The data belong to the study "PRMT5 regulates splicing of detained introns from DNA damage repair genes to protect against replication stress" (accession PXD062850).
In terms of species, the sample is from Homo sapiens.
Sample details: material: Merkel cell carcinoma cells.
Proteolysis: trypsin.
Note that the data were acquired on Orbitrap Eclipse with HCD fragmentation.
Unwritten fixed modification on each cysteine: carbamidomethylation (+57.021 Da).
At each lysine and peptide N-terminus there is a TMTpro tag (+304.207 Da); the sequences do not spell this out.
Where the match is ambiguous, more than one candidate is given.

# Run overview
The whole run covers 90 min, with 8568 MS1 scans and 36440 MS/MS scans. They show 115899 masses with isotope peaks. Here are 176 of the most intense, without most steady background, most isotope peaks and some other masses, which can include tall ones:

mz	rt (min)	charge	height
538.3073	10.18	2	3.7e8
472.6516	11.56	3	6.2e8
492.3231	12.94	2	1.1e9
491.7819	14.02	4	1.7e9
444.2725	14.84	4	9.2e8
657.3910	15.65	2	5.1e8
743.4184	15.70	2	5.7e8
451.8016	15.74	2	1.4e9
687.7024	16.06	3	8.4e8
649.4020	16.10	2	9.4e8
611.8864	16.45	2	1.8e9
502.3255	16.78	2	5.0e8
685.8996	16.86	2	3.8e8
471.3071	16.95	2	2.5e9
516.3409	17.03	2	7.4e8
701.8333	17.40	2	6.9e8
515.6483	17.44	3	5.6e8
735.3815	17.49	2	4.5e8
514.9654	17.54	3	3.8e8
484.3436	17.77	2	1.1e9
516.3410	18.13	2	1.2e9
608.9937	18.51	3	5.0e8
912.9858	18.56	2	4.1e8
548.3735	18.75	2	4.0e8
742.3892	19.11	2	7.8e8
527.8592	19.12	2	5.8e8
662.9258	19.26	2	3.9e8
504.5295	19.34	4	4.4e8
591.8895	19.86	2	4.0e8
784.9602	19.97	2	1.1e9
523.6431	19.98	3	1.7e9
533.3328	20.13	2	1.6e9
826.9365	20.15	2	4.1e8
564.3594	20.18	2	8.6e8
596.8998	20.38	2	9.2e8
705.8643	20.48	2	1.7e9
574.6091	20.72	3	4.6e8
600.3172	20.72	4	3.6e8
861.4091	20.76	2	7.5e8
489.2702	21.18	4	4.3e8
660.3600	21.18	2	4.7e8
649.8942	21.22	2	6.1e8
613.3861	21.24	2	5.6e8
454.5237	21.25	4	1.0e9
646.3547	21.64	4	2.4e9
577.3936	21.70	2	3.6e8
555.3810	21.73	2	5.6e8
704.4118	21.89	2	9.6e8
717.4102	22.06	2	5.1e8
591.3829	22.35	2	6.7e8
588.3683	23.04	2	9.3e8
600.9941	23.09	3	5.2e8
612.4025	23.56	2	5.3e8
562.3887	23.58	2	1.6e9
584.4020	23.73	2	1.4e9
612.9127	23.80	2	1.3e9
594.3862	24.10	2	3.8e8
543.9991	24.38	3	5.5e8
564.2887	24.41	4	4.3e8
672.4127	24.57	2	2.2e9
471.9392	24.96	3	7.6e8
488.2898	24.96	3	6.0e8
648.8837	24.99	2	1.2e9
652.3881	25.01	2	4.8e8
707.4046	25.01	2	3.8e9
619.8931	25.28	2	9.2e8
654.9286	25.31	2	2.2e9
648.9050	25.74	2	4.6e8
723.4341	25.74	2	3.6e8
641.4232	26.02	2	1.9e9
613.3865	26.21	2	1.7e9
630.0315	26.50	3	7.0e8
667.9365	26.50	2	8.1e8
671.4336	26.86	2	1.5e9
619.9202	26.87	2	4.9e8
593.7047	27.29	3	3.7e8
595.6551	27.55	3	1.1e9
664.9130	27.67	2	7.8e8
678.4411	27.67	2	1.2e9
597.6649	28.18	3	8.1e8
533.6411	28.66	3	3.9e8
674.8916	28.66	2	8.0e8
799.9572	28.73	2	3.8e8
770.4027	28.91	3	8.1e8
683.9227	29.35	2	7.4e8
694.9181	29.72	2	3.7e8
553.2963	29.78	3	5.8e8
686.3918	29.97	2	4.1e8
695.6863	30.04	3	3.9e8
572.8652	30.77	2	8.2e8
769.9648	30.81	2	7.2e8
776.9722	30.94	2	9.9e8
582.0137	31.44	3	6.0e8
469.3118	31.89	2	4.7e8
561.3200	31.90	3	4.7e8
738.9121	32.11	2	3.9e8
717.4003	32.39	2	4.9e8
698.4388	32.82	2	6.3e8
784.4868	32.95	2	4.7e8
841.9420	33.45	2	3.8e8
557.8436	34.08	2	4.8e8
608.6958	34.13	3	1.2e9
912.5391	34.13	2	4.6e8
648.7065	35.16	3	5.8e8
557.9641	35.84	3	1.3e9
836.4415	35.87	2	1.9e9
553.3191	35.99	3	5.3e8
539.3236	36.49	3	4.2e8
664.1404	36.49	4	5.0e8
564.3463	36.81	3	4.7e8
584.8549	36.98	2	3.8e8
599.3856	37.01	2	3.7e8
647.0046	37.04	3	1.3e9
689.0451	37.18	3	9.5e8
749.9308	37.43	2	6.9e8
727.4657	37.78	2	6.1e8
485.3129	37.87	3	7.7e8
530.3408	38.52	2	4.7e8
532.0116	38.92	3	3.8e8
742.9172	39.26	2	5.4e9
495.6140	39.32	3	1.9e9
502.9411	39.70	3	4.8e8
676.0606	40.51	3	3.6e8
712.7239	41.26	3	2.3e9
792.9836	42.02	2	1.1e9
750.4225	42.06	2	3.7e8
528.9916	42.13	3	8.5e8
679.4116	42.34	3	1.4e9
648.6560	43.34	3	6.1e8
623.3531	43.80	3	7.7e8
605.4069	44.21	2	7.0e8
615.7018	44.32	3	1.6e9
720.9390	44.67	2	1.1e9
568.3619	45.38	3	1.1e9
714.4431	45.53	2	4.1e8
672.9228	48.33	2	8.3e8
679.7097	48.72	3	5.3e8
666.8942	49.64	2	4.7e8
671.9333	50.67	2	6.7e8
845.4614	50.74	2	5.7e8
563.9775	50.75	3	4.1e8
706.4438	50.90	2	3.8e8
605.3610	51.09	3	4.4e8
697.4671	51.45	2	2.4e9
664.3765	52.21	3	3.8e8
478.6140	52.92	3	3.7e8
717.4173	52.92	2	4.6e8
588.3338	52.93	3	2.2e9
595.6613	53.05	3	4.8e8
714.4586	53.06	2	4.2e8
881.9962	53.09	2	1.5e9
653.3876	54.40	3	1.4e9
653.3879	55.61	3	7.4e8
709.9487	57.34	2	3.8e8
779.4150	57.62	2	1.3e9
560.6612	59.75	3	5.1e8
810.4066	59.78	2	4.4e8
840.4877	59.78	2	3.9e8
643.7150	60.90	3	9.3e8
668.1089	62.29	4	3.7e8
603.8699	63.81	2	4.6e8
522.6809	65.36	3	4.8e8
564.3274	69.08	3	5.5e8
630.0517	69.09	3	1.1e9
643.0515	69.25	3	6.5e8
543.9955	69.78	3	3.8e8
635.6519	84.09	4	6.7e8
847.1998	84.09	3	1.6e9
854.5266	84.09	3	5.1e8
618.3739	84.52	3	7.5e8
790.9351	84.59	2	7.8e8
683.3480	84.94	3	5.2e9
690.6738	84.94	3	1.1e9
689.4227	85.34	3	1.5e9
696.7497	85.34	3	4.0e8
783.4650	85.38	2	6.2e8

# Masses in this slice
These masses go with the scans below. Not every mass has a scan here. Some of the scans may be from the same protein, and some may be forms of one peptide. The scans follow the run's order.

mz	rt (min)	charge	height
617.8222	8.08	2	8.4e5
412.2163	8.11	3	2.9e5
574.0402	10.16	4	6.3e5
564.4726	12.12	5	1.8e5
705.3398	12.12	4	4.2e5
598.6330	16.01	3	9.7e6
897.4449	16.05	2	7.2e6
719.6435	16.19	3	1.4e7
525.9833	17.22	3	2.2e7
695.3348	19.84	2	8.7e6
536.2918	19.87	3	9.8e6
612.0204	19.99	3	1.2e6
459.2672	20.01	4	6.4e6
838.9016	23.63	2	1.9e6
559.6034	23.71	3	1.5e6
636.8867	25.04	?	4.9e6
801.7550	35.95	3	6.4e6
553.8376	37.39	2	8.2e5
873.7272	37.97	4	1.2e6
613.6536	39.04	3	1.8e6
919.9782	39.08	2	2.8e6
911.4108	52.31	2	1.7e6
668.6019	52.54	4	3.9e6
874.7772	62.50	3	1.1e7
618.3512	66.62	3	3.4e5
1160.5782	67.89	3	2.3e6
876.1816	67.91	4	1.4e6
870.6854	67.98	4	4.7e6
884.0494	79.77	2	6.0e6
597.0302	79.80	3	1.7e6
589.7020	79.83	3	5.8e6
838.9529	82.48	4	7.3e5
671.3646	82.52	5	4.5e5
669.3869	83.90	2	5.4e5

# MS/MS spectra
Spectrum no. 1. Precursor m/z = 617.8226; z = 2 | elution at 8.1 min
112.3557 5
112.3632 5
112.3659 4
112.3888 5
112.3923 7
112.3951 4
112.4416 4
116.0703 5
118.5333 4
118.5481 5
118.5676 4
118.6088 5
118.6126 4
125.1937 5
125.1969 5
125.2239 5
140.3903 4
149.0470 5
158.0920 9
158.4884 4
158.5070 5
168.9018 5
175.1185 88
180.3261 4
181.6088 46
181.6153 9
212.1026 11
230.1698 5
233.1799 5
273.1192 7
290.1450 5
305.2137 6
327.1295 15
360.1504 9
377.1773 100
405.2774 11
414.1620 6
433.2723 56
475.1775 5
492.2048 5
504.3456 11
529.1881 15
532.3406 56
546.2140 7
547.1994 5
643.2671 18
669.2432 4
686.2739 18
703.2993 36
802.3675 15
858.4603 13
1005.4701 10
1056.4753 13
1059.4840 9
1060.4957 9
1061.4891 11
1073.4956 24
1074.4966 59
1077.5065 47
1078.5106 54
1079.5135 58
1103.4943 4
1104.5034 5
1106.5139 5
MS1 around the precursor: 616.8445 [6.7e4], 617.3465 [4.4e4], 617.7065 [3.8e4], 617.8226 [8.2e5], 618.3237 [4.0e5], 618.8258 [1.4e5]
Possible sequences:
- QVPNDSDR (prob. 95%)
Ion assignments:
* 158.0920 = y1-NH3
* 175.1185 = y1
* 212.1026 = int PN
* 273.1192 = y2-NH3
* 290.1450 = y2
* 305.2137 = tag ion
* 327.1295 = int PND
* 360.1504 = y3-NH3
* 377.1773 = y3
* 405.2774 = a1
* 414.1620 = int PNDS
* 433.2723 = b1
* 475.1775 = y4-NH3
* 492.2048 = y4
* 504.3456 = a2
* 529.1881 = int PNDSD
* 532.3406 = b2
* 686.2739 = y6-NH3
* 703.2993 = y6
* 802.3675 = y7
* 858.4603 = b5

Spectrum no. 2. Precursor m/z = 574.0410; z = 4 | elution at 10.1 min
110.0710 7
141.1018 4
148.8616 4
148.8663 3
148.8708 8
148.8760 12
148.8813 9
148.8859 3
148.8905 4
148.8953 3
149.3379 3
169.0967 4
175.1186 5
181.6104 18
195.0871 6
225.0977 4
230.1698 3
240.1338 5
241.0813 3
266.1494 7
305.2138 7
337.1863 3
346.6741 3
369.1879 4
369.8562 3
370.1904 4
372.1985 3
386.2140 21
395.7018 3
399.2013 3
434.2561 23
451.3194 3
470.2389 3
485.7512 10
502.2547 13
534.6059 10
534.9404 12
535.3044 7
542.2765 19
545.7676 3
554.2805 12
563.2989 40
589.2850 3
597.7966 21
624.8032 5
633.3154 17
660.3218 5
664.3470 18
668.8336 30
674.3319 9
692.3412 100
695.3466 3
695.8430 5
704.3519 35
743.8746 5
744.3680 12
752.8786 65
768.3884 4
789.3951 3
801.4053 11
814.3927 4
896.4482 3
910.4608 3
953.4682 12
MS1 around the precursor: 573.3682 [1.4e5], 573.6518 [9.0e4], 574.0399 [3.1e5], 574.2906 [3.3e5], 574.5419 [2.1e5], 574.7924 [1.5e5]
Possible sequences:
- EEEPPAAASHGQGWRPGGR (prob. 99%)
Ion assignments:
* 110.0710 = imm H
* 141.1018 = int PA-CO
* 169.0967 = int PA
* 175.1186 = y1
* 195.0871 = int HG
* 225.0977 = int SH
* 240.1338 = int PAA
* 266.1494 = int PPA
* 305.2138 = tag ion
* 337.1863 = int PPAA
* 369.1879 = y4-NH3
* 369.8562 = y10(3+)
* 370.1904 = y10(3+)+i
* 386.2140 = y4
* 434.2561 = b1
* 485.7512 = y9(2+)
* 502.2547 = y15(3+)
* 534.6059 = y16(3+)
* 534.9404 = y16(3+)+i
* 535.3044 = a2
* 545.7676 = y10-NH3(2+)
* 554.2805 = y10(2+)
* 563.2989 = b2
* 589.2850 = y11-NH3(2+)
* 597.7966 = y11(2+)
* 624.8032 = y12-NH3(2+)
* 633.3154 = y12(2+)
* 660.3218 = y13-NH3(2+)
* 664.3470 = a3
* 668.8336 = y13(2+)
* 674.3319 = b3-H2O
* 692.3412 = b3
* 695.3466 = y14-H2O(2+)
* 695.8430 = y14-NH3(2+)
* 704.3519 = y14(2+)
* 743.8746 = y15-H2O(2+)
* 744.3680 = y15-NH3(2+)
* 752.8786 = y15(2+)
* 768.3884 = y7-NH3
* 789.3951 = b4
* 801.4053 = y16(2+)
* 896.4482 = y8-NH3
* 953.4682 = y9-NH3

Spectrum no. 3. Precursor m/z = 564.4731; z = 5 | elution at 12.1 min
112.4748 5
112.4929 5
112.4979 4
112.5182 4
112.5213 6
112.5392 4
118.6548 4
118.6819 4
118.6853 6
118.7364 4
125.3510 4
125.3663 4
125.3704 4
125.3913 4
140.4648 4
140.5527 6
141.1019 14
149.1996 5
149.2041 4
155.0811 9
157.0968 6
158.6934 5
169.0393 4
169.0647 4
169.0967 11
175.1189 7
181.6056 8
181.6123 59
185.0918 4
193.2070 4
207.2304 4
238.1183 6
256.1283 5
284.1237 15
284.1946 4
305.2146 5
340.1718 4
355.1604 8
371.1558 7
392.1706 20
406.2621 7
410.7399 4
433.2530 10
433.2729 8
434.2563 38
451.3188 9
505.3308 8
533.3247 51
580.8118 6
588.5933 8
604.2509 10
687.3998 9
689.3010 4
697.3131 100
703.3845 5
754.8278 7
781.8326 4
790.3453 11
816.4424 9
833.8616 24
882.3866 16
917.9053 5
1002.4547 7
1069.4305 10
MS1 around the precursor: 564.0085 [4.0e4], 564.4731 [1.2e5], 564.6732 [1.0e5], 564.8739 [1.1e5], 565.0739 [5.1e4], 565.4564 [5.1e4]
Possible sequences:
- EVPGEAPAPSADPARPHACPDCGR (prob. 99%)
Ion assignments:
* 141.1019 = int AP-CO
* 155.0811 = int PG
* 157.0968 = int PS-CO
* 169.0967 = int AP
* 175.1189 = y1
* 185.0918 = int PS
* 238.1183 = int APS-H2O
* 256.1283 = int APS
* 284.1237 = int PGE
* 305.2146 = tag ion
* 355.1604 = int PGEA
* 371.1558 = int PSAD
* 392.1706 = y3
* 406.2621 = a1
* 434.2563 = b1
* 505.3308 = a2
* 533.3247 = b2
* 588.5933 = y16(3+)
* 604.2509 = y5
* 687.3998 = b4
* 697.3131 = y12(2+)
* 754.8278 = y13(2+)
* 781.8326 = y14-NH3(2+)
* 790.3453 = y14(2+)
* 816.4424 = b5
* 833.8616 = y15(2+)
* 882.3866 = y16(2+)
* 917.9053 = y17(2+)
* 1069.4305 = y9

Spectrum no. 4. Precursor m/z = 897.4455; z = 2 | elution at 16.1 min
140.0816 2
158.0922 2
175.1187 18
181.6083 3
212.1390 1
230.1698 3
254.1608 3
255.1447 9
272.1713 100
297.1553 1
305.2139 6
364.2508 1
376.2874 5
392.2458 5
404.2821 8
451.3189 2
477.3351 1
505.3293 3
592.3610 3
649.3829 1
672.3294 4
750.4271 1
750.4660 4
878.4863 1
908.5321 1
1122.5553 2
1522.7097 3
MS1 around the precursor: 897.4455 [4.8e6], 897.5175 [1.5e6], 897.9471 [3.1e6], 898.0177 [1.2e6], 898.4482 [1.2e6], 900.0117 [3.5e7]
Possible sequences:
- SLSGTQEDGLDDPR (prob. 99%)
Ion assignments:
* 158.0922 = y1-NH3
* 175.1187 = y1
* 254.1608 = y2-H2O
* 255.1447 = y2-NH3
* 272.1713 = y2
* 305.2139 = tag ion
* 364.2508 = a1
* 392.2458 = b1
* 477.3351 = a2
* 505.3293 = b2
* 592.3610 = b3
* 649.3829 = b4
* 672.3294 = y6
* 750.4271 = b5
* 878.4863 = b6
* 1122.5553 = b8
* 1522.7097 = b12

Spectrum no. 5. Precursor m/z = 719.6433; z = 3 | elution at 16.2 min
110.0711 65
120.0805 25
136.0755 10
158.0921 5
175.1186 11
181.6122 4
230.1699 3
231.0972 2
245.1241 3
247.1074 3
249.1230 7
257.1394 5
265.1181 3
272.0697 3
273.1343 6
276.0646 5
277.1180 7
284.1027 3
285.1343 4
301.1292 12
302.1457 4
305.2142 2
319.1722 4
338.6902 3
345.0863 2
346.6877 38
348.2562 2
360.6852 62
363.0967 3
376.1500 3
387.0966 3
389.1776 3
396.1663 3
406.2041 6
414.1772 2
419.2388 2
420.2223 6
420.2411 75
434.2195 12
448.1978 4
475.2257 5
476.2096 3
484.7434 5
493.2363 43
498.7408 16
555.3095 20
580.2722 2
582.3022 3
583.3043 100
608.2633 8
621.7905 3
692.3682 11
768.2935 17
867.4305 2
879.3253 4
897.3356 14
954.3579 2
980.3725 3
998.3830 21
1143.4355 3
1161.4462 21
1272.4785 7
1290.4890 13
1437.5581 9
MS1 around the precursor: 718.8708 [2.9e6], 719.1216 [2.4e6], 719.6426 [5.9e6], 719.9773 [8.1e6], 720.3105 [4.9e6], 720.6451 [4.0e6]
Possible sequences:
- DYHFEYTECDSSGSR (prob. 99%)
Ion assignments:
* 110.0711 = imm H
* 120.0805 = imm F
* 136.0755 = imm Y
* 158.0921 = y1-NH3
* 175.1186 = y1
* 231.0972 = int TE
* 245.1241 = y2-NH3
* 247.1074 = int YT-H2O
* 249.1230 = int FE-CO
* 257.1394 = int HF-CO
* 265.1181 = int YT
* 273.1343 = int YH-CO
* 276.0646 = int CD
* 277.1180 = int FE
* 285.1343 = int HF
* 301.1292 = int YH
* 302.1457 = y3-NH3
* 305.2142 = tag ion
* 319.1722 = y3
* 345.0863 = int CDS-H2O
* 360.6852 = b3(2+)
* 363.0967 = int CDS
* 389.1776 = y4-NH3
* 396.1663 = int HFE-H2O
* 406.2041 = y4
* 414.1772 = int HFE
* 420.2411 = b1
* 434.2195 = b4(2+)
* 448.1978 = int YHF
* 475.2257 = y5-H2O
* 476.2096 = y5-NH3
* 493.2363 = y5
* 498.7408 = b5(2+)
* 555.3095 = a2
* 580.2722 = b6(2+)
* 583.3043 = b2
* 608.2633 = y6
* 621.7905 = b7-H2O(2+)
* 692.3682 = a3
* 768.2935 = y7
* 867.4305 = b4
* 879.3253 = y8-H2O
* 897.3356 = y8
* 980.3725 = y9-H2O
* 998.3830 = y9
* 1143.4355 = y10-H2O
* 1161.4462 = y10
* 1272.4785 = y11-H2O
* 1290.4890 = y11
* 1437.5581 = y12

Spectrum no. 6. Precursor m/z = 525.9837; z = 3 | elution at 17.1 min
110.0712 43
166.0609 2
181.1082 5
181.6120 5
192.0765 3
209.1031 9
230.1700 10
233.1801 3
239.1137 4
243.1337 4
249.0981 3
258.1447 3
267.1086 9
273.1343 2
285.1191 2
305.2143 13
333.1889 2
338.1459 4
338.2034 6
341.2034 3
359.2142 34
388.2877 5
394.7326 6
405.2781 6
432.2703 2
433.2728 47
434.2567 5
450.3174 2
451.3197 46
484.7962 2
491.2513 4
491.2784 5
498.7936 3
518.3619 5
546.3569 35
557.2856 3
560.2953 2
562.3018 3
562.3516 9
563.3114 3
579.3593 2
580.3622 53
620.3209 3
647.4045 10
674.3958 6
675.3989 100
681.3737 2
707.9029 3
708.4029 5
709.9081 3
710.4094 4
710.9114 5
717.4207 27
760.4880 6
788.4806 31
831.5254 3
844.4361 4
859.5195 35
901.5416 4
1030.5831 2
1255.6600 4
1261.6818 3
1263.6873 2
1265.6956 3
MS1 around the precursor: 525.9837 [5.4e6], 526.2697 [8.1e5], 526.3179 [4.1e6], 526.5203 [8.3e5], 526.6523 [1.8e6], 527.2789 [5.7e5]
Possible sequences:
- QLEIAHEK (prob. 99%)
Ion assignments:
* 110.0712 = imm H
* 181.1082 = int AH-CO
* 209.1031 = int AH
* 239.1137 = int HE-CO
* 243.1337 = int LE
* 249.0981 = int HE-H2O
* 267.1086 = int HE
* 305.2143 = tag ion
* 338.1459 = int AHE
* 359.2142 = y3(2+)
* 394.7326 = y4(2+)
* 405.2781 = a1
* 433.2728 = b1
* 451.3197 = y1
* 498.7936 = b6(2+)
* 518.3619 = a2
* 546.3569 = b2
* 562.3516 = y2-H2O
* 563.3114 = b7(2+)
* 580.3622 = y2
* 647.4045 = a3
* 675.3989 = b3
* 717.4207 = y3
* 760.4880 = a4
* 788.4806 = b4
* 831.5254 = a5
* 859.5195 = b5
* 901.5416 = y5
* 1030.5831 = y6

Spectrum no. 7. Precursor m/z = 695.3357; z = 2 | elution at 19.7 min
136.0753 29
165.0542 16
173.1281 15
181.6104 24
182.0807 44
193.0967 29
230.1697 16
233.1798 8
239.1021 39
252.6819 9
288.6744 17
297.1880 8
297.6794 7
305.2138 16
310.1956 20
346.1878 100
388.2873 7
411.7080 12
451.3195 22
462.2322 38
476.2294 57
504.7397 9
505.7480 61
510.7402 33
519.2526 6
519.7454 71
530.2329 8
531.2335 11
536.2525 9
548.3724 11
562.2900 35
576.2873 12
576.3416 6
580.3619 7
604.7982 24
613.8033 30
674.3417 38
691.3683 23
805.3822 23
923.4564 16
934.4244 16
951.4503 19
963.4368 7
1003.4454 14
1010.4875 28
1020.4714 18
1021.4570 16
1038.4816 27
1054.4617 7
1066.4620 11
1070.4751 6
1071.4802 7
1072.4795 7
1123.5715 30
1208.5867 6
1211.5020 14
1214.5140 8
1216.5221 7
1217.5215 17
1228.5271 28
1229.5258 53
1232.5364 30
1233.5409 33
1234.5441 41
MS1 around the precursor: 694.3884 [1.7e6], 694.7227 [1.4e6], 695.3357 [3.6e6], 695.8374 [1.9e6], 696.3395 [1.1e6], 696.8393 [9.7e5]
Possible sequences:
- RDDMESLGY (prob. 99%)
Ion assignments:
* 136.0753 = imm Y
* 182.0807 = y1
* 239.1021 = y2
* 305.2138 = tag ion
* 411.7080 = b4(2+)
* 476.2294 = b5(2+)
* 510.7402 = b6-H2O(2+)
* 519.7454 = b6(2+)
* 576.2873 = b7(2+)
* 576.3416 = b2
* 604.7982 = b8(2+)
* 674.3417 = b3-NH3
* 691.3683 = b3
* 805.3822 = b4-NH3
* 923.4564 = a5
* 934.4244 = b5-NH3
* 951.4503 = b5
* 1010.4875 = a6
* 1020.4714 = b6-H2O
* 1021.4570 = b6-NH3
* 1038.4816 = b6
* 1208.5867 = b8

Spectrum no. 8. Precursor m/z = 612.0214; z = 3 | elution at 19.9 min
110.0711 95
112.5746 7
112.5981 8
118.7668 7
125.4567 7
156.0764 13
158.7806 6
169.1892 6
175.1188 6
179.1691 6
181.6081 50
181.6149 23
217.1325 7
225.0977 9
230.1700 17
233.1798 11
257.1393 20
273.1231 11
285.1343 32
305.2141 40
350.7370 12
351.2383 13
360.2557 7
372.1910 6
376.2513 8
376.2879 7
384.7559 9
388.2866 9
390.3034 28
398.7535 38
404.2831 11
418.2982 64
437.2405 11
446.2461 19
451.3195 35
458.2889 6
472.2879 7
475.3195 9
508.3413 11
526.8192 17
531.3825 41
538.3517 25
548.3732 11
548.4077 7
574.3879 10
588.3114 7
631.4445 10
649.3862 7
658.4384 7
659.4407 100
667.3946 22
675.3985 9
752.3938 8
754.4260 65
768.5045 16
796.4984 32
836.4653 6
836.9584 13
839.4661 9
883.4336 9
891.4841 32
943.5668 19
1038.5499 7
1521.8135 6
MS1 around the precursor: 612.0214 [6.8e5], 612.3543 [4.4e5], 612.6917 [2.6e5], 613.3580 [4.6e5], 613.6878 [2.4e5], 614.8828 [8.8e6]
Possible sequences:
- ILQHFHSESK (prob. 99%)
Ion assignments:
* 110.0711 = imm H
* 225.0977 = int HS
* 257.1393 = int HF-CO
* 285.1343 = int HF
* 305.2141 = tag ion
* 390.3034 = a1
* 398.7535 = b4(2+)
* 418.2982 = b1
* 437.2405 = y5-H2O(2+)
* 446.2461 = y5(2+)
* 451.3195 = y1
* 472.2879 = b5(2+)
* 531.3825 = b2
* 538.3517 = y2
* 588.3114 = y7(2+)
* 631.4445 = a3
* 649.3862 = y3-H2O
* 659.4407 = b3
* 667.3946 = y3
* 754.4260 = y4
* 768.5045 = a4
* 796.4984 = b4
* 891.4841 = y5
* 943.5668 = b5
* 1038.5499 = y6

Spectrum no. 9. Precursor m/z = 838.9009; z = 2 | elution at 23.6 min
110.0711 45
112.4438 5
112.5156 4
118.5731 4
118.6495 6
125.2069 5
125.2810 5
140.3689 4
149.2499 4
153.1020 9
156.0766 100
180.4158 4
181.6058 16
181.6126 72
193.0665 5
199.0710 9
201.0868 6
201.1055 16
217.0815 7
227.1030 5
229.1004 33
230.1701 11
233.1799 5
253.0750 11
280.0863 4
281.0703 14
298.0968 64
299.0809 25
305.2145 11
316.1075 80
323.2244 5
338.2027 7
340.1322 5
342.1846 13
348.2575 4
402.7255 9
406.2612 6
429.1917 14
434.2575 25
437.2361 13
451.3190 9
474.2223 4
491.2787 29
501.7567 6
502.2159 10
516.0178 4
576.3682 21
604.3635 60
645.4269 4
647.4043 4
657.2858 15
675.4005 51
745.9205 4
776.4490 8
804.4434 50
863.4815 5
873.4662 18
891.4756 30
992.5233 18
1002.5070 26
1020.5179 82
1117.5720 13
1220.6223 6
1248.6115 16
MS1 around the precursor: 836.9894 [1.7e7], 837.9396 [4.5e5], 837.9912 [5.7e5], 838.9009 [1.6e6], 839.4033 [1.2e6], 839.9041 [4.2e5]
Possible sequences:
- EGLAESEPMICH (prob. 99%)
Ion assignments:
* 110.0711 = imm H
* 156.0766 = y1
* 199.0710 = int ES-H2O
* 201.0868 = int AE
* 201.1055 = int PM-CO
* 217.0815 = int ES
* 227.1030 = int EP
* 229.1004 = int PM
* 298.0968 = y2-H2O
* 305.2145 = tag ion
* 316.1075 = y2
* 342.1846 = int PMI
* 406.2612 = a1
* 429.1917 = y3
* 434.2575 = b1
* 491.2787 = b2
* 502.2159 = int PMIC
* 576.3682 = a3
* 604.3635 = b3
* 647.4043 = a4
* 657.2858 = y5
* 675.4005 = b4
* 776.4490 = a5
* 804.4434 = b5
* 863.4815 = a6
* 873.4662 = b6-H2O
* 891.4756 = b6
* 992.5233 = a7
* 1002.5070 = b7-H2O
* 1020.5179 = b7
* 1117.5720 = b8
* 1220.6223 = a9
* 1248.6115 = b9

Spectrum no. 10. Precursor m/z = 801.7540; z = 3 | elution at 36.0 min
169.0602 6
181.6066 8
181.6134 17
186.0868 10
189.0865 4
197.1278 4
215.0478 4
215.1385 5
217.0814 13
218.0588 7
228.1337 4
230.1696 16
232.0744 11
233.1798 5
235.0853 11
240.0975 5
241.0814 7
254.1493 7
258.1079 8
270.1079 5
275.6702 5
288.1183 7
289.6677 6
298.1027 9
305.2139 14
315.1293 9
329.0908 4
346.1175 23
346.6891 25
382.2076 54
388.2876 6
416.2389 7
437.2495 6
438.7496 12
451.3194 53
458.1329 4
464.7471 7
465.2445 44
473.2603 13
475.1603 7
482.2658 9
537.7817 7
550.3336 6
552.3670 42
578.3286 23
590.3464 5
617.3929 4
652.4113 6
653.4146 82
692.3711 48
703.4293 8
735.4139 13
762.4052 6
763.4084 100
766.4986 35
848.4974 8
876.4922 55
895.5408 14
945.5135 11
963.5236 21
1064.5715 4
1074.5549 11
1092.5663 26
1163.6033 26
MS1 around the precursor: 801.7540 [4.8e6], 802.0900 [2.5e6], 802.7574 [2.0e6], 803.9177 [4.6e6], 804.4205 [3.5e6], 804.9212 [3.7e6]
Possible sequences:
- CINALSEACGQEITTK (prob. 99%)
Ion assignments:
* 186.0868 = int NA
* 189.0865 = int SE-CO
* 197.1278 = int IT-H2O
* 215.1385 = int IT
* 217.0814 = int SE
* 218.0588 = int CG
* 228.1337 = int IN
* 232.0744 = int AC
* 240.0975 = int QE-H2O
* 258.1079 = int QE
* 270.1079 = int SEA-H2O
* 288.1183 = int SEA
* 305.2139 = tag ion
* 315.1293 = int GQE
* 346.1175 = int CGQ
* 437.2495 = a1
* 451.3194 = y1
* 465.2445 = b1
* 475.1603 = int CGQE
* 550.3336 = a2
* 552.3670 = y2
* 578.3286 = b2
* 653.4146 = y3
* 692.3711 = b3
* 735.4139 = a4
* 763.4084 = b4
* 766.4986 = y4
* 848.4974 = a5
* 876.4922 = b5
* 895.5408 = y5
* 945.5135 = b6-H2O
* 963.5236 = b6
* 1064.5715 = a7
* 1074.5549 = b7-H2O
* 1092.5663 = b7
* 1163.6033 = b8

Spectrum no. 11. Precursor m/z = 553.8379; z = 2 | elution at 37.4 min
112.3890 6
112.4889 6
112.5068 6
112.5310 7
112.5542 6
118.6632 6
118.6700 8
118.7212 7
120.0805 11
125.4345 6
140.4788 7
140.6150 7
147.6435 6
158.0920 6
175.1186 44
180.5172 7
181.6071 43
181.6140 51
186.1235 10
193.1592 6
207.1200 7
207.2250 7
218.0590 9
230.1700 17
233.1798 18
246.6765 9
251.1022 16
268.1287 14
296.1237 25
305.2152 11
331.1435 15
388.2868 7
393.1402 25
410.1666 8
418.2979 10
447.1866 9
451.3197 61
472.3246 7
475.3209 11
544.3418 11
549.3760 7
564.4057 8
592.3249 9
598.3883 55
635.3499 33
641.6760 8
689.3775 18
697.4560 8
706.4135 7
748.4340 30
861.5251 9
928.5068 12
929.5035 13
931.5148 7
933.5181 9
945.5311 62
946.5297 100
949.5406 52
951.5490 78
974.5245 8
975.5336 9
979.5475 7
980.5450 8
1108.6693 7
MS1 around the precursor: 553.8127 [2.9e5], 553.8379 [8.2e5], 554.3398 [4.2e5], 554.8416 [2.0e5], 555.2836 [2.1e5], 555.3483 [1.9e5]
Possible sequences:
- LGCLLAR (prob. 45%)
- IGCLLAR (prob. 45%)
Mass alone cannot separate the I and L versions.
Ion assignments (first sequence):
* 158.0920 = y1-NH3
* 175.1186 = y1
* 305.2152 = tag ion
* 418.2979 = b1
* 472.3246 = y4
* 475.3209 = b2
* 635.3499 = b3
* 689.3775 = y6
* 748.4340 = b4
* 861.5251 = b5

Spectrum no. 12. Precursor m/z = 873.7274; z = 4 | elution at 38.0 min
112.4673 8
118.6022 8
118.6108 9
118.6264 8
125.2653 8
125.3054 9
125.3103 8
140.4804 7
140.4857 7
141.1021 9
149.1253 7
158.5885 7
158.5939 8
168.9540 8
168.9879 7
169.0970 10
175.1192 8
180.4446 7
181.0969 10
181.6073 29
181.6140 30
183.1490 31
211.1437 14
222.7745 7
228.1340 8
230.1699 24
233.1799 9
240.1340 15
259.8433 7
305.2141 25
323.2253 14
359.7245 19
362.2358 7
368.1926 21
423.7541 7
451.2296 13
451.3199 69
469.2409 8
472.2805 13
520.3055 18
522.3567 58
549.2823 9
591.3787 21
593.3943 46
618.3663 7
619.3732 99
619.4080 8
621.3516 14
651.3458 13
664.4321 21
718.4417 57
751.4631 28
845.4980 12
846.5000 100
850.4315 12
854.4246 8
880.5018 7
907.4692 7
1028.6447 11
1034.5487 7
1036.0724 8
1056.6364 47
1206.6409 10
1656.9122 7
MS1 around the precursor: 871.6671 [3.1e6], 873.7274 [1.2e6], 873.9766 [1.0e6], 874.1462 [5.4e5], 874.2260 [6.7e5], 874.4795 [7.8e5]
Possible sequences:
- GTGVVQPLPAAQTVTVSQGSQTEAESAAAK (prob. 90%)
Ion assignments:
* 141.1021 = int PA-CO
* 169.0970 = int PA
* 183.1490 = int PL-CO
* 211.1437 = int PL
* 228.1340 = int VQ
* 240.1340 = int PAA
* 305.2141 = tag ion
* 362.2358 = b1
* 368.1926 = int PAAQ
* 451.3199 = y1
* 469.2409 = int PAAQT
* 520.3055 = b3
* 522.3567 = y2
* 591.3787 = a4
* 593.3943 = y3
* 619.3732 = b4
* 664.4321 = y4
* 718.4417 = b5
* 751.4631 = y5
* 846.5000 = b6
* 880.5018 = y6
* 1028.6447 = a8
* 1056.6364 = b8

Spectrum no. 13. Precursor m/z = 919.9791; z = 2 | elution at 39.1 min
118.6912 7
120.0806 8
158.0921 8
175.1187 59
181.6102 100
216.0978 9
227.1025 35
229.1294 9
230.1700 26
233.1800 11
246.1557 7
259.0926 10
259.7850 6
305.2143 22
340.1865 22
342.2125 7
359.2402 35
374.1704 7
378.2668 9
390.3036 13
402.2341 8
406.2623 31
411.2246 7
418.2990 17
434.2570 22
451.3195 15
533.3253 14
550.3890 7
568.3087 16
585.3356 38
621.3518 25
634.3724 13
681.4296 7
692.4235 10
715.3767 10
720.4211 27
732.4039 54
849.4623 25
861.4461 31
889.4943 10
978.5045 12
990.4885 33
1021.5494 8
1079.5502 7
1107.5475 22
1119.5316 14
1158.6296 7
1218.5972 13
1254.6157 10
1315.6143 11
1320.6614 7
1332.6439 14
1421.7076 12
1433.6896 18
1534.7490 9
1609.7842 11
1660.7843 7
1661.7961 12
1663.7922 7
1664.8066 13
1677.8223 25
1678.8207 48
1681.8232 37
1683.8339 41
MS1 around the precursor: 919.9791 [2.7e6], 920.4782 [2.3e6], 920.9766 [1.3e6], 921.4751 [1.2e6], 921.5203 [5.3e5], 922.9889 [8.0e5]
Possible sequences:
- TTNVEEEFPELAR (prob. 99%)
Ion assignments:
* 120.0806 = imm F
* 158.0921 = y1-NH3
* 175.1187 = y1
* 216.0978 = int TN
* 227.1025 = int PE
* 229.1294 = y2-NH3
* 246.1557 = y2
* 259.0926 = int EE
* 305.2143 = tag ion
* 340.1865 = int PEL
* 342.2125 = y3-NH3
* 359.2402 = y3
* 374.1704 = int EFP
* 378.2668 = a1
* 406.2623 = b1
* 411.2246 = int PELA
* 568.3087 = y5-NH3
* 585.3356 = y5
* 621.3518 = b3
* 692.4235 = a4
* 715.3767 = y6-NH3
* 720.4211 = b4
* 732.4039 = y6
* 849.4623 = b5
* 861.4461 = y7
* 978.5045 = b6
* 990.4885 = y8
* 1079.5502 = a7
* 1107.5475 = b7
* 1119.5316 = y9
* 1218.5972 = y10
* 1254.6157 = b8
* 1315.6143 = y11-NH3
* 1332.6439 = y11
* 1433.6896 = y12

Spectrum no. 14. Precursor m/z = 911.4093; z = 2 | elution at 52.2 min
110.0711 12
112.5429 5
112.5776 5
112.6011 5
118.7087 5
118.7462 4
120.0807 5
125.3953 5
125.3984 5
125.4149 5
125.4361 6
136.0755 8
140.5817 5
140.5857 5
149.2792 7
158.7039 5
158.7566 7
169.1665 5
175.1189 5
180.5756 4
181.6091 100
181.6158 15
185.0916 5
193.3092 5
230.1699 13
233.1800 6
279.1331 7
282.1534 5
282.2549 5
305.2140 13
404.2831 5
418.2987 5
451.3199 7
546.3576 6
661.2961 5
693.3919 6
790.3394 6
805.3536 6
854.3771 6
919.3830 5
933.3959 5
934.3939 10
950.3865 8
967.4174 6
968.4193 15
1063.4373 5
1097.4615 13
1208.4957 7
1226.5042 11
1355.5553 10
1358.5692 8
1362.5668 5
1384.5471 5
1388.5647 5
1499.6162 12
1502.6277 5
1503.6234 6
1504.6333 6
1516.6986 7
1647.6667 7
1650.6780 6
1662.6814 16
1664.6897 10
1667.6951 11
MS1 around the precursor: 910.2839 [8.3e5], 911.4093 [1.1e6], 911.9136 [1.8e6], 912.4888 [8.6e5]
Possible sequences: no reliable match

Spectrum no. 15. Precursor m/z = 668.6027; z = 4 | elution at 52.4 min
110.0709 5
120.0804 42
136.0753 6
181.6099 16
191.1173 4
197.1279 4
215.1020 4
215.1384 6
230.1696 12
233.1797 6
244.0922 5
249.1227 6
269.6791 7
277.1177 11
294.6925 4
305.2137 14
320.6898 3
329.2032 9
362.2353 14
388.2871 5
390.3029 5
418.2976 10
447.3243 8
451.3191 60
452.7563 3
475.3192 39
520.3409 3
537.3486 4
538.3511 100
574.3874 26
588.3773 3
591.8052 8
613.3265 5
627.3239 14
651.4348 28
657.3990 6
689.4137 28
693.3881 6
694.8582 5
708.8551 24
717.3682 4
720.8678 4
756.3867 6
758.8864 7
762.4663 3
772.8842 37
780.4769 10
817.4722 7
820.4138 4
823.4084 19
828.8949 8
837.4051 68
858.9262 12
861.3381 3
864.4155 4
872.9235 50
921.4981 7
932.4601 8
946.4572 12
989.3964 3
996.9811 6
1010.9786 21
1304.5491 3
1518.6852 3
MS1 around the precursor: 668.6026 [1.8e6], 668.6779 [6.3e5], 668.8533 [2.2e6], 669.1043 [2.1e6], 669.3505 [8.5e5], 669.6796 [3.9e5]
Possible sequences:
- GIVDQSQQAYQEAFEISK, carrying a sodium ion in place of a proton (+21.982 Da) at an undetermined site (prob. 90%)
Ion assignments:
* 120.0804 = imm F
* 136.0753 = imm Y
* 215.1020 = int VD
* 244.0922 = int DQ
* 249.1227 = int FE-CO
* 269.6791 = y2(2+)
* 277.1177 = int FE
* 305.2137 = tag ion
* 362.2353 = b1
* 447.3243 = a2
* 451.3191 = y1
* 475.3192 = b2
* 520.3409 = y2-H2O
* 538.3511 = y2
* 574.3874 = b3
* 651.4348 = y3
* 689.4137 = b4
* 720.8678 = y9(2+)
* 756.3867 = y10(2+)
* 762.4663 = y4-H2O
* 780.4769 = y4
* 817.4722 = b5
* 820.4138 = y11(2+)

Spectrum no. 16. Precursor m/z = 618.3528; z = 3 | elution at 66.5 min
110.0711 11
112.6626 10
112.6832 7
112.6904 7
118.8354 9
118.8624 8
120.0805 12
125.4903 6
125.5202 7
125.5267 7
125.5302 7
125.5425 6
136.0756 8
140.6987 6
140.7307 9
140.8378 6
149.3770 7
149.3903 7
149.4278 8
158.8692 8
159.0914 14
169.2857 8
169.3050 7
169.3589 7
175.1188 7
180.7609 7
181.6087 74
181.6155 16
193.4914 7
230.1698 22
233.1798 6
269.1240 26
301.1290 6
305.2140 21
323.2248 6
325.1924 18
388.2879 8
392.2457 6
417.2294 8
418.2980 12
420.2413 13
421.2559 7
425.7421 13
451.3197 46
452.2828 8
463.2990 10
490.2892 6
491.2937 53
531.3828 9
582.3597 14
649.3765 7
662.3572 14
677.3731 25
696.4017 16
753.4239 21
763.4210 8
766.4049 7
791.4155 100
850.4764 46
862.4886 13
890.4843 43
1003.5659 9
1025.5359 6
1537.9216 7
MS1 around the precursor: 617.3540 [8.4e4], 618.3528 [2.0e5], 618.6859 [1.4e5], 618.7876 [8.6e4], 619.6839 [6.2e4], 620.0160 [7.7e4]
Possible sequences:
- WWNVLPGNMK (prob. 99%)
Ion assignments:
* 159.0914 = imm W
* 269.1240 = int PGN
* 301.1290 = int WN
* 305.2140 = tag ion
* 417.2294 = y5-NH3(2+)
* 425.7421 = y5(2+)
* 451.3197 = y1
* 463.2990 = a1
* 491.2937 = b1
* 582.3597 = y2
* 649.3765 = a2
* 677.3731 = b2
* 696.4017 = y3
* 753.4239 = y4
* 763.4210 = a3
* 791.4155 = b3
* 850.4764 = y5
* 862.4886 = a4
* 890.4843 = b4
* 1003.5659 = b5

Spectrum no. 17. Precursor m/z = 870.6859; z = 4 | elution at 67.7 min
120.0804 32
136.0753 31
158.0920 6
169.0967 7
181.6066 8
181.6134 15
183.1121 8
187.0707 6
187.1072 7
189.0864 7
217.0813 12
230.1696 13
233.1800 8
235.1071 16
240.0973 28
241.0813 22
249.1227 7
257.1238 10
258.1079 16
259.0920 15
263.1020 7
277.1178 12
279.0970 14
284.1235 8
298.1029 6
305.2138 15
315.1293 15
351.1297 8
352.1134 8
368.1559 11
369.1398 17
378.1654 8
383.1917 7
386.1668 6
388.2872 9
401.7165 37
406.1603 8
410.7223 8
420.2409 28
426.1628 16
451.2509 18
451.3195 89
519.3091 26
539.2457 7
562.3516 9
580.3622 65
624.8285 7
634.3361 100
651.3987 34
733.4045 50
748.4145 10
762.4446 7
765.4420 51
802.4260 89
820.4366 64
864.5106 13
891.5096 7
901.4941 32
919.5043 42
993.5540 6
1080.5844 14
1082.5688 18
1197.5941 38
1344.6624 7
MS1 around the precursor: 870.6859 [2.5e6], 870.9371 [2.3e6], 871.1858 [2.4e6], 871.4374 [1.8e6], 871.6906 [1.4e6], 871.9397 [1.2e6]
Possible sequences:
- DVDVSVYDFEEEQQEGLLSEVNAEK (prob. 99%)
Ion assignments:
* 120.0804 = imm F
* 136.0753 = imm Y
* 169.0967 = int VS-H2O
* 187.0707 = int EG
* 187.1072 = int VS
* 189.0864 = int SE-CO
* 217.0813 = int SE
* 235.1071 = int DF-CO
* 240.0973 = int EQ-H2O
* 241.0813 = int EE-H2O
* 249.1227 = int FE-CO
* 257.1238 = int QQ
* 258.1079 = int EQ
* 259.0920 = int EE
* 263.1020 = int DF
* 277.1178 = int FE
* 279.0970 = int YD
* 305.2138 = tag ion
* 315.1293 = int QEG
* 368.1559 = int EQQ-H2O
* 378.1654 = int VYD
* 386.1668 = int EQQ
* 406.1603 = int FEE
* 420.2409 = b1
* 426.1628 = int YDF
* 451.3195 = y1
* 519.3091 = b2
* 562.3516 = y2-H2O
* 580.3622 = y2
* 634.3361 = b3
* 651.3987 = y3
* 733.4045 = b4
* 748.4145 = y4-NH3
* 765.4420 = y4
* 802.4260 = b5-H2O
* 820.4366 = b5
* 864.5106 = y5
* 891.5096 = a6
* 901.4941 = b6-H2O
* 919.5043 = b6
* 993.5540 = y6
* 1080.5844 = y7
* 1082.5688 = b7
* 1197.5941 = b8
* 1344.6624 = b9

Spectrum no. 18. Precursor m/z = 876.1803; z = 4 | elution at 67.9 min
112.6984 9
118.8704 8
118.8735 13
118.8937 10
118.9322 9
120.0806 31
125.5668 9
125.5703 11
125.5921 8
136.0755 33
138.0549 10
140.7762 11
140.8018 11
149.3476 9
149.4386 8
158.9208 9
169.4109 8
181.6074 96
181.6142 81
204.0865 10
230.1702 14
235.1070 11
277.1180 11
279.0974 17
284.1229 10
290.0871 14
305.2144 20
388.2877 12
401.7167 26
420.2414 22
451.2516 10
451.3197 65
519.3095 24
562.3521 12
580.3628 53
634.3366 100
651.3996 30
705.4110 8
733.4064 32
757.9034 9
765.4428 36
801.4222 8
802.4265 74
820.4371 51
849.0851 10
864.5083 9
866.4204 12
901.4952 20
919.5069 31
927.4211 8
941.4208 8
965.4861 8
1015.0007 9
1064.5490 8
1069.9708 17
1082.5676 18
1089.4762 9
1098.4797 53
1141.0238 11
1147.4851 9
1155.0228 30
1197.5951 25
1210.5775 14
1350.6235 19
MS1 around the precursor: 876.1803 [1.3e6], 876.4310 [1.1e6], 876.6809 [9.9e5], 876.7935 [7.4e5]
Compared with scan 17, this peptide measures about 21.98 Da heavier. Recurring here: scan 17's b6, b7, b8, y1, y2, y3, y4 and y5.
Possible sequences:
- DVDVSVYDFEEEQQEGLLSEVNAEK and a sodium ion in place of a proton (+21.982 Da), position not fixed by the fragments (prob. 90%)
Ion assignments:
* 120.0806 = imm F
* 136.0755 = imm Y
* 277.1180 = int FE
* 279.0974 = int YD
* 305.2144 = tag ion
* 420.2414 = b1
* 451.3197 = y1
* 519.3095 = b2
* 562.3521 = y2-H2O
* 580.3628 = y2
* 634.3366 = b3
* 651.3996 = y3
* 705.4110 = a4
* 733.4064 = b4
* 765.4428 = y4
* 802.4265 = b5-H2O
* 820.4371 = b5
* 864.5083 = y5
* 901.4952 = b6-H2O
* 919.5069 = b6
* 1015.0007 = y15(2+)
* 1064.5490 = b7-H2O
* 1082.5676 = b7
* 1197.5951 = b8
* 1210.5775 = y18(2+)

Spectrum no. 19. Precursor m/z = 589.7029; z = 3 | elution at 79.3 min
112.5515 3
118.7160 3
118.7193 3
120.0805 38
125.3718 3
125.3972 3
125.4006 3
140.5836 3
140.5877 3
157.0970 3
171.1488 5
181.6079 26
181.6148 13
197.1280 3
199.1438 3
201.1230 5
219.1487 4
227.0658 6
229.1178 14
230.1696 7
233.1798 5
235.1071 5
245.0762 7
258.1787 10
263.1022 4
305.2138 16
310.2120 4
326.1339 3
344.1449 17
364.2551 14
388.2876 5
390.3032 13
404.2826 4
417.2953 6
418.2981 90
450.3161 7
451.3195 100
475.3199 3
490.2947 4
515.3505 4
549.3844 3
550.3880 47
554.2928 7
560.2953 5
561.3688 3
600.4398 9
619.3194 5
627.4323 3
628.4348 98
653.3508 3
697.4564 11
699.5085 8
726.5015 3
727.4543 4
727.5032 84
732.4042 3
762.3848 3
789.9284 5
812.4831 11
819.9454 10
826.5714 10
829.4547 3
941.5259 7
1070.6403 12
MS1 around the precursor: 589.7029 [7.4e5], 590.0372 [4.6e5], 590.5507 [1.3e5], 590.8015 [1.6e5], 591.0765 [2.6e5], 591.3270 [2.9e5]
Possible sequences:
- LPLVVEDFVK (prob. 99%)
Ion assignments:
* 120.0805 = imm F
* 171.1488 = int VV-CO
* 199.1438 = int VV
* 201.1230 = int VE-CO
* 227.0658 = int ED-H2O
* 229.1178 = int VE
* 235.1071 = int DF-CO
* 245.0762 = int ED
* 263.1022 = int DF
* 305.2138 = tag ion
* 310.2120 = int PLV
* 326.1339 = int VED-H2O
* 344.1449 = int VED
* 390.3032 = a1
* 418.2981 = b1
* 451.3195 = y1
* 515.3505 = b2
* 550.3880 = y2
* 600.4398 = a3
* 628.4348 = b3
* 653.3508 = int PLVVED
* 697.4564 = y3
* 699.5085 = a4
* 727.5032 = b4
* 812.4831 = y4
* 826.5714 = b5
* 941.5259 = y5
* 1070.6403 = b7

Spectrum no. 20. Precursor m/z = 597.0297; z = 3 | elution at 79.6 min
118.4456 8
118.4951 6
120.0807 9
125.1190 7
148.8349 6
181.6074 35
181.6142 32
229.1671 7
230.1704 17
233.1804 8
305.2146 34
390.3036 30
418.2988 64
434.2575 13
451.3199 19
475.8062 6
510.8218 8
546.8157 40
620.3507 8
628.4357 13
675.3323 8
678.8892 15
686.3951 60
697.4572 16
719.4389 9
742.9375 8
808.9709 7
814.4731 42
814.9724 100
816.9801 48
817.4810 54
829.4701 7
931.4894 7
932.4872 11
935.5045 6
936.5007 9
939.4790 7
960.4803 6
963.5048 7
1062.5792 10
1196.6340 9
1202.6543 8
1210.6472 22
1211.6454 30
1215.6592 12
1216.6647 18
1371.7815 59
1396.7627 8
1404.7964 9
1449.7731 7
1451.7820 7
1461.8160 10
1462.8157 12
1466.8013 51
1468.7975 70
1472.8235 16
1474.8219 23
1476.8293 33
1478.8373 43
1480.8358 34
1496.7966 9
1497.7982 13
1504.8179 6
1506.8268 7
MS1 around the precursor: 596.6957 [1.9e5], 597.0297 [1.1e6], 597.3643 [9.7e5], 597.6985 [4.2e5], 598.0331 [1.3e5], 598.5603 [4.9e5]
Relative to scan 19, the neutral mass is about 21.98 Da heavier. Recurring here: that scan's b1, b3, y1 and y3. Shifted by that mass: that scan's y5 to 963.5048.
Possible sequences:
- LPLVVEDFVK with a sodium ion in place of a proton (+21.982 Da); the site is not settled (prob. 90%)
Ion assignments:
* 120.0807 = imm F
* 305.2146 = tag ion
* 390.3036 = a1
* 418.2988 = b1
* 451.3199 = y1
* 628.4357 = b3
* 675.3323 = int PLVVED[Cation:Na]
* 686.3951 = y9(2+)
* 697.4572 = y3
* 963.5048 = y5
* 1062.5792 = y6
* 1371.7815 = y9

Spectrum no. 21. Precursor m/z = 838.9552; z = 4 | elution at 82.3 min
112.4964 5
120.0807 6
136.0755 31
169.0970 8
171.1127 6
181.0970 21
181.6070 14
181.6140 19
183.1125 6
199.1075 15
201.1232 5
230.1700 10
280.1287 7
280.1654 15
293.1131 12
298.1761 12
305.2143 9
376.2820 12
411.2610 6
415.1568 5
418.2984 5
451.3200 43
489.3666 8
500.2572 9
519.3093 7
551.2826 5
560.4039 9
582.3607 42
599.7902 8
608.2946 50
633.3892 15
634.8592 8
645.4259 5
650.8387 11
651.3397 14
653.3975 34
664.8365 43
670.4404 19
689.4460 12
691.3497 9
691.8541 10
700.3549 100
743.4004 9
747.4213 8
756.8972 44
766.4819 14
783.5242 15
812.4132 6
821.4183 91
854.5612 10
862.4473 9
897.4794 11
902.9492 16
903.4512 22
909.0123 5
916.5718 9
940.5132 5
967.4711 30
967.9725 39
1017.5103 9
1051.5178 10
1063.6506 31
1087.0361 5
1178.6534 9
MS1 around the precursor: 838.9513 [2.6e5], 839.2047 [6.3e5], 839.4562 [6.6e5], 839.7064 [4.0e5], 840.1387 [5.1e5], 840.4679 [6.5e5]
Possible sequences:
- VDIDDHTDLAIEYEVSAVPTVLAMK (prob. 99%)
Ion assignments:
* 136.0755 = imm Y
* 171.1127 = int AV
* 181.0970 = int PT-H2O
* 183.1125 = int TV-H2O
* 199.1075 = int PT
* 201.1232 = int TV
* 280.1654 = int VPT-H2O
* 293.1131 = int EY
* 298.1761 = int VPT
* 305.2143 = tag ion
* 411.2610 = int PTVL
* 451.3200 = y1
* 500.2572 = b6(2+)
* 519.3093 = b2
* 582.3607 = y2
* 608.2946 = b8(2+)
* 653.3975 = y3
* 664.8365 = b9(2+)
* 691.3497 = b10-H2O(2+)
* 691.8541 = b10-H2O(2+)+i
* 700.3549 = b10(2+)
* 747.4213 = b4
* 756.8972 = b11(2+)
* 766.4819 = y4
* 812.4132 = b12-H2O(2+)
* 821.4183 = b12(2+)
* 862.4473 = b5
* 902.9492 = b13(2+)
* 903.4512 = b13(2+)+i
* 967.4711 = b14(2+)
* 967.9725 = b14(2+)+i
* 1051.5178 = b16-H2O(2+)
* 1063.6506 = y7
* 1087.0361 = b17-H2O(2+)

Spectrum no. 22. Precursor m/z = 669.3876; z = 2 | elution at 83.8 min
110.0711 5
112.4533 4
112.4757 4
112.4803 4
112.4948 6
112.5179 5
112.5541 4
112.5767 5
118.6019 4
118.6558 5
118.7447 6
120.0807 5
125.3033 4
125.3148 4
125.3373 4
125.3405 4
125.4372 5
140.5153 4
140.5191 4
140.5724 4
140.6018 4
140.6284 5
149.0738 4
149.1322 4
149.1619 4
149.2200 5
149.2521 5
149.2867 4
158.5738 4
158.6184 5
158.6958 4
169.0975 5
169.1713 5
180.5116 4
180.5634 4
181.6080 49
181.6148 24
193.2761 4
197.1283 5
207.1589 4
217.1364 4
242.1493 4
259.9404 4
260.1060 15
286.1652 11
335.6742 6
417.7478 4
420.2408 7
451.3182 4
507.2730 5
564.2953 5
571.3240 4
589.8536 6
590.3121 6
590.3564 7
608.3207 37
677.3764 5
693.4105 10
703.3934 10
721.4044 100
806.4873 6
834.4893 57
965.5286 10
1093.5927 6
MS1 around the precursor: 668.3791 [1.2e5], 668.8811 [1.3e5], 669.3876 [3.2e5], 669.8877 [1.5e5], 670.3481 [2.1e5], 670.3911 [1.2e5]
Possible sequences:
- DSTLIMQLL (prob. 99%)
Ion assignments:
* 242.1493 = int QL
* 260.1060 = int MQ
* 420.2408 = b1
* 507.2730 = b2
* 590.3121 = b3-H2O
* 608.3207 = b3
* 693.4105 = a4
* 703.3934 = b4-H2O
* 721.4044 = b4
* 834.4893 = b5
* 965.5286 = b6
* 1093.5927 = b7

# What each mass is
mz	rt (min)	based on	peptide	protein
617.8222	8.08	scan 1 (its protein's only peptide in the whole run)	QVPNDSDR	LYRM2 (rests on one peptide)
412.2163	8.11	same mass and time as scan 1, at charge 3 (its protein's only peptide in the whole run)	QVPNDSDR	LYRM2 (rests on one peptide)
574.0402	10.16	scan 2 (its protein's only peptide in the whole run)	EEEPPAAASHGQGWRPGGR	BSCL2 (rests on one peptide)
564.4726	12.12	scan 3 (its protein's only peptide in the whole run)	EVPGEAPAPSADPARPHACPDCGR	ZNF771 (rests on one peptide)
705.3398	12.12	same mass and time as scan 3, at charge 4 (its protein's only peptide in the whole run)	EVPGEAPAPSADPARPHACPDCGR	ZNF771 (rests on one peptide)
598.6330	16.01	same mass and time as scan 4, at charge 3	SLSGTQEDGLDDPR	LRPAP1
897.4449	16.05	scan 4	SLSGTQEDGLDDPR	LRPAP1
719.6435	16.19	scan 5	DYHFEYTECDSSGSR	ELAPOR2
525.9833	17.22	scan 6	QLEIAHEK	LRPAP1
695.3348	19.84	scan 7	RDDMESLGY	CSNK1A1 (or a close relative)
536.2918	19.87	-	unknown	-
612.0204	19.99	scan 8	ILQHFHSESK	GATD1
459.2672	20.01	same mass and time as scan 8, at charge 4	ILQHFHSESK	GATD1
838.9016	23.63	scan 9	EGLAESEPMICH	CTCF
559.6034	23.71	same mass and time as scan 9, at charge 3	EGLAESEPMICH	CTCF
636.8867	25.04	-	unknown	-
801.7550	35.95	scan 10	CINALSEACGQEITTK	PPP2R1B
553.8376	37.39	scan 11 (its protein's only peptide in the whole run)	LGCLLAR (I or L uncertain)	PPDPFL (or a close relative) (rests on one peptide)
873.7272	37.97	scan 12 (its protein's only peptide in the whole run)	GTGVVQPLPAAQTVTVSQGSQTEAESAAAK	PHC1 (rests on one peptide)
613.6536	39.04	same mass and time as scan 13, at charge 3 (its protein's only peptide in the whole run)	TTNVEEEFPELAR	GDPD5 (rests on one peptide)
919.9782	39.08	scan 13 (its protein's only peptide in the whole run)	TTNVEEEFPELAR	GDPD5 (rests on one peptide)
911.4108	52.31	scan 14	unknown	-
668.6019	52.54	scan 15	GIVDQSQQAYQEAFEISK and a sodium ion in place of a proton (+21.982 Da), position not fixed by the fragments	YWHAZ
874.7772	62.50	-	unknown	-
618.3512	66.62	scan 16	WWNVLPGNMK	ELAPOR2
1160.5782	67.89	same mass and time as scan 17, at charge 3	DVDVSVYDFEEEQQEGLLSEVNAEK	CTCF
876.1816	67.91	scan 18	DVDVSVYDFEEEQQEGLLSEVNAEK + a sodium ion in place of a proton (+21.982 Da) (site open)	CTCF
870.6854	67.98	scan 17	DVDVSVYDFEEEQQEGLLSEVNAEK	CTCF
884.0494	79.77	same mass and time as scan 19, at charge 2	LPLVVEDFVK	GATD1
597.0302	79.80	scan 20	LPLVVEDFVK + a sodium ion in place of a proton (+21.982 Da) (site open)	GATD1
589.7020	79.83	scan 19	LPLVVEDFVK	GATD1
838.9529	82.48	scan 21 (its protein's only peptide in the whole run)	VDIDDHTDLAIEYEVSAVPTVLAMK	TXN2 (rests on one peptide)
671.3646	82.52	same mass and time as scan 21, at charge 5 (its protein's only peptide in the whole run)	VDIDDHTDLAIEYEVSAVPTVLAMK	TXN2 (rests on one peptide)
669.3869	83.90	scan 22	DSTLIMQLL	YWHAZ (or a close relative)

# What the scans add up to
- Scans 4 and 6: 2 peptides of Alpha-2-macroglobulin receptor-associated protein (LRPAP1, P30533). These scans cover residues 137-150 and 297-304 of its 357 residues.
- Scans 5 and 16: 2 peptides of Endosome/lysosome-associated apoptosis and autophagy regulator family member 2 (ELAPOR2, A8MWY0). These scans cover residues 65-79 and 442-451 of its 1029 residues.
- Scans 8, 19 and 20: 2 peptides of Glutamine amidotransferase-like class 1 domain-containing protein 1 (GATD1, Q8NB37). These scans cover residues 110-119 and 165-174 of its 220 residues.
- Scans 9, 17 and 18: 2 peptides of Transcriptional repressor CTCF (CTCF, P49711). These scans cover residues 145-156 and 220-244 of its 727 residues.
- Scans 15 and 22: 2 peptides of 14-3-3 protein zeta/delta (YWHAZ, P63104). These scans cover residues 140-157 and 213-221 of its 245 residues. 1 of the peptides could also come from a close relative.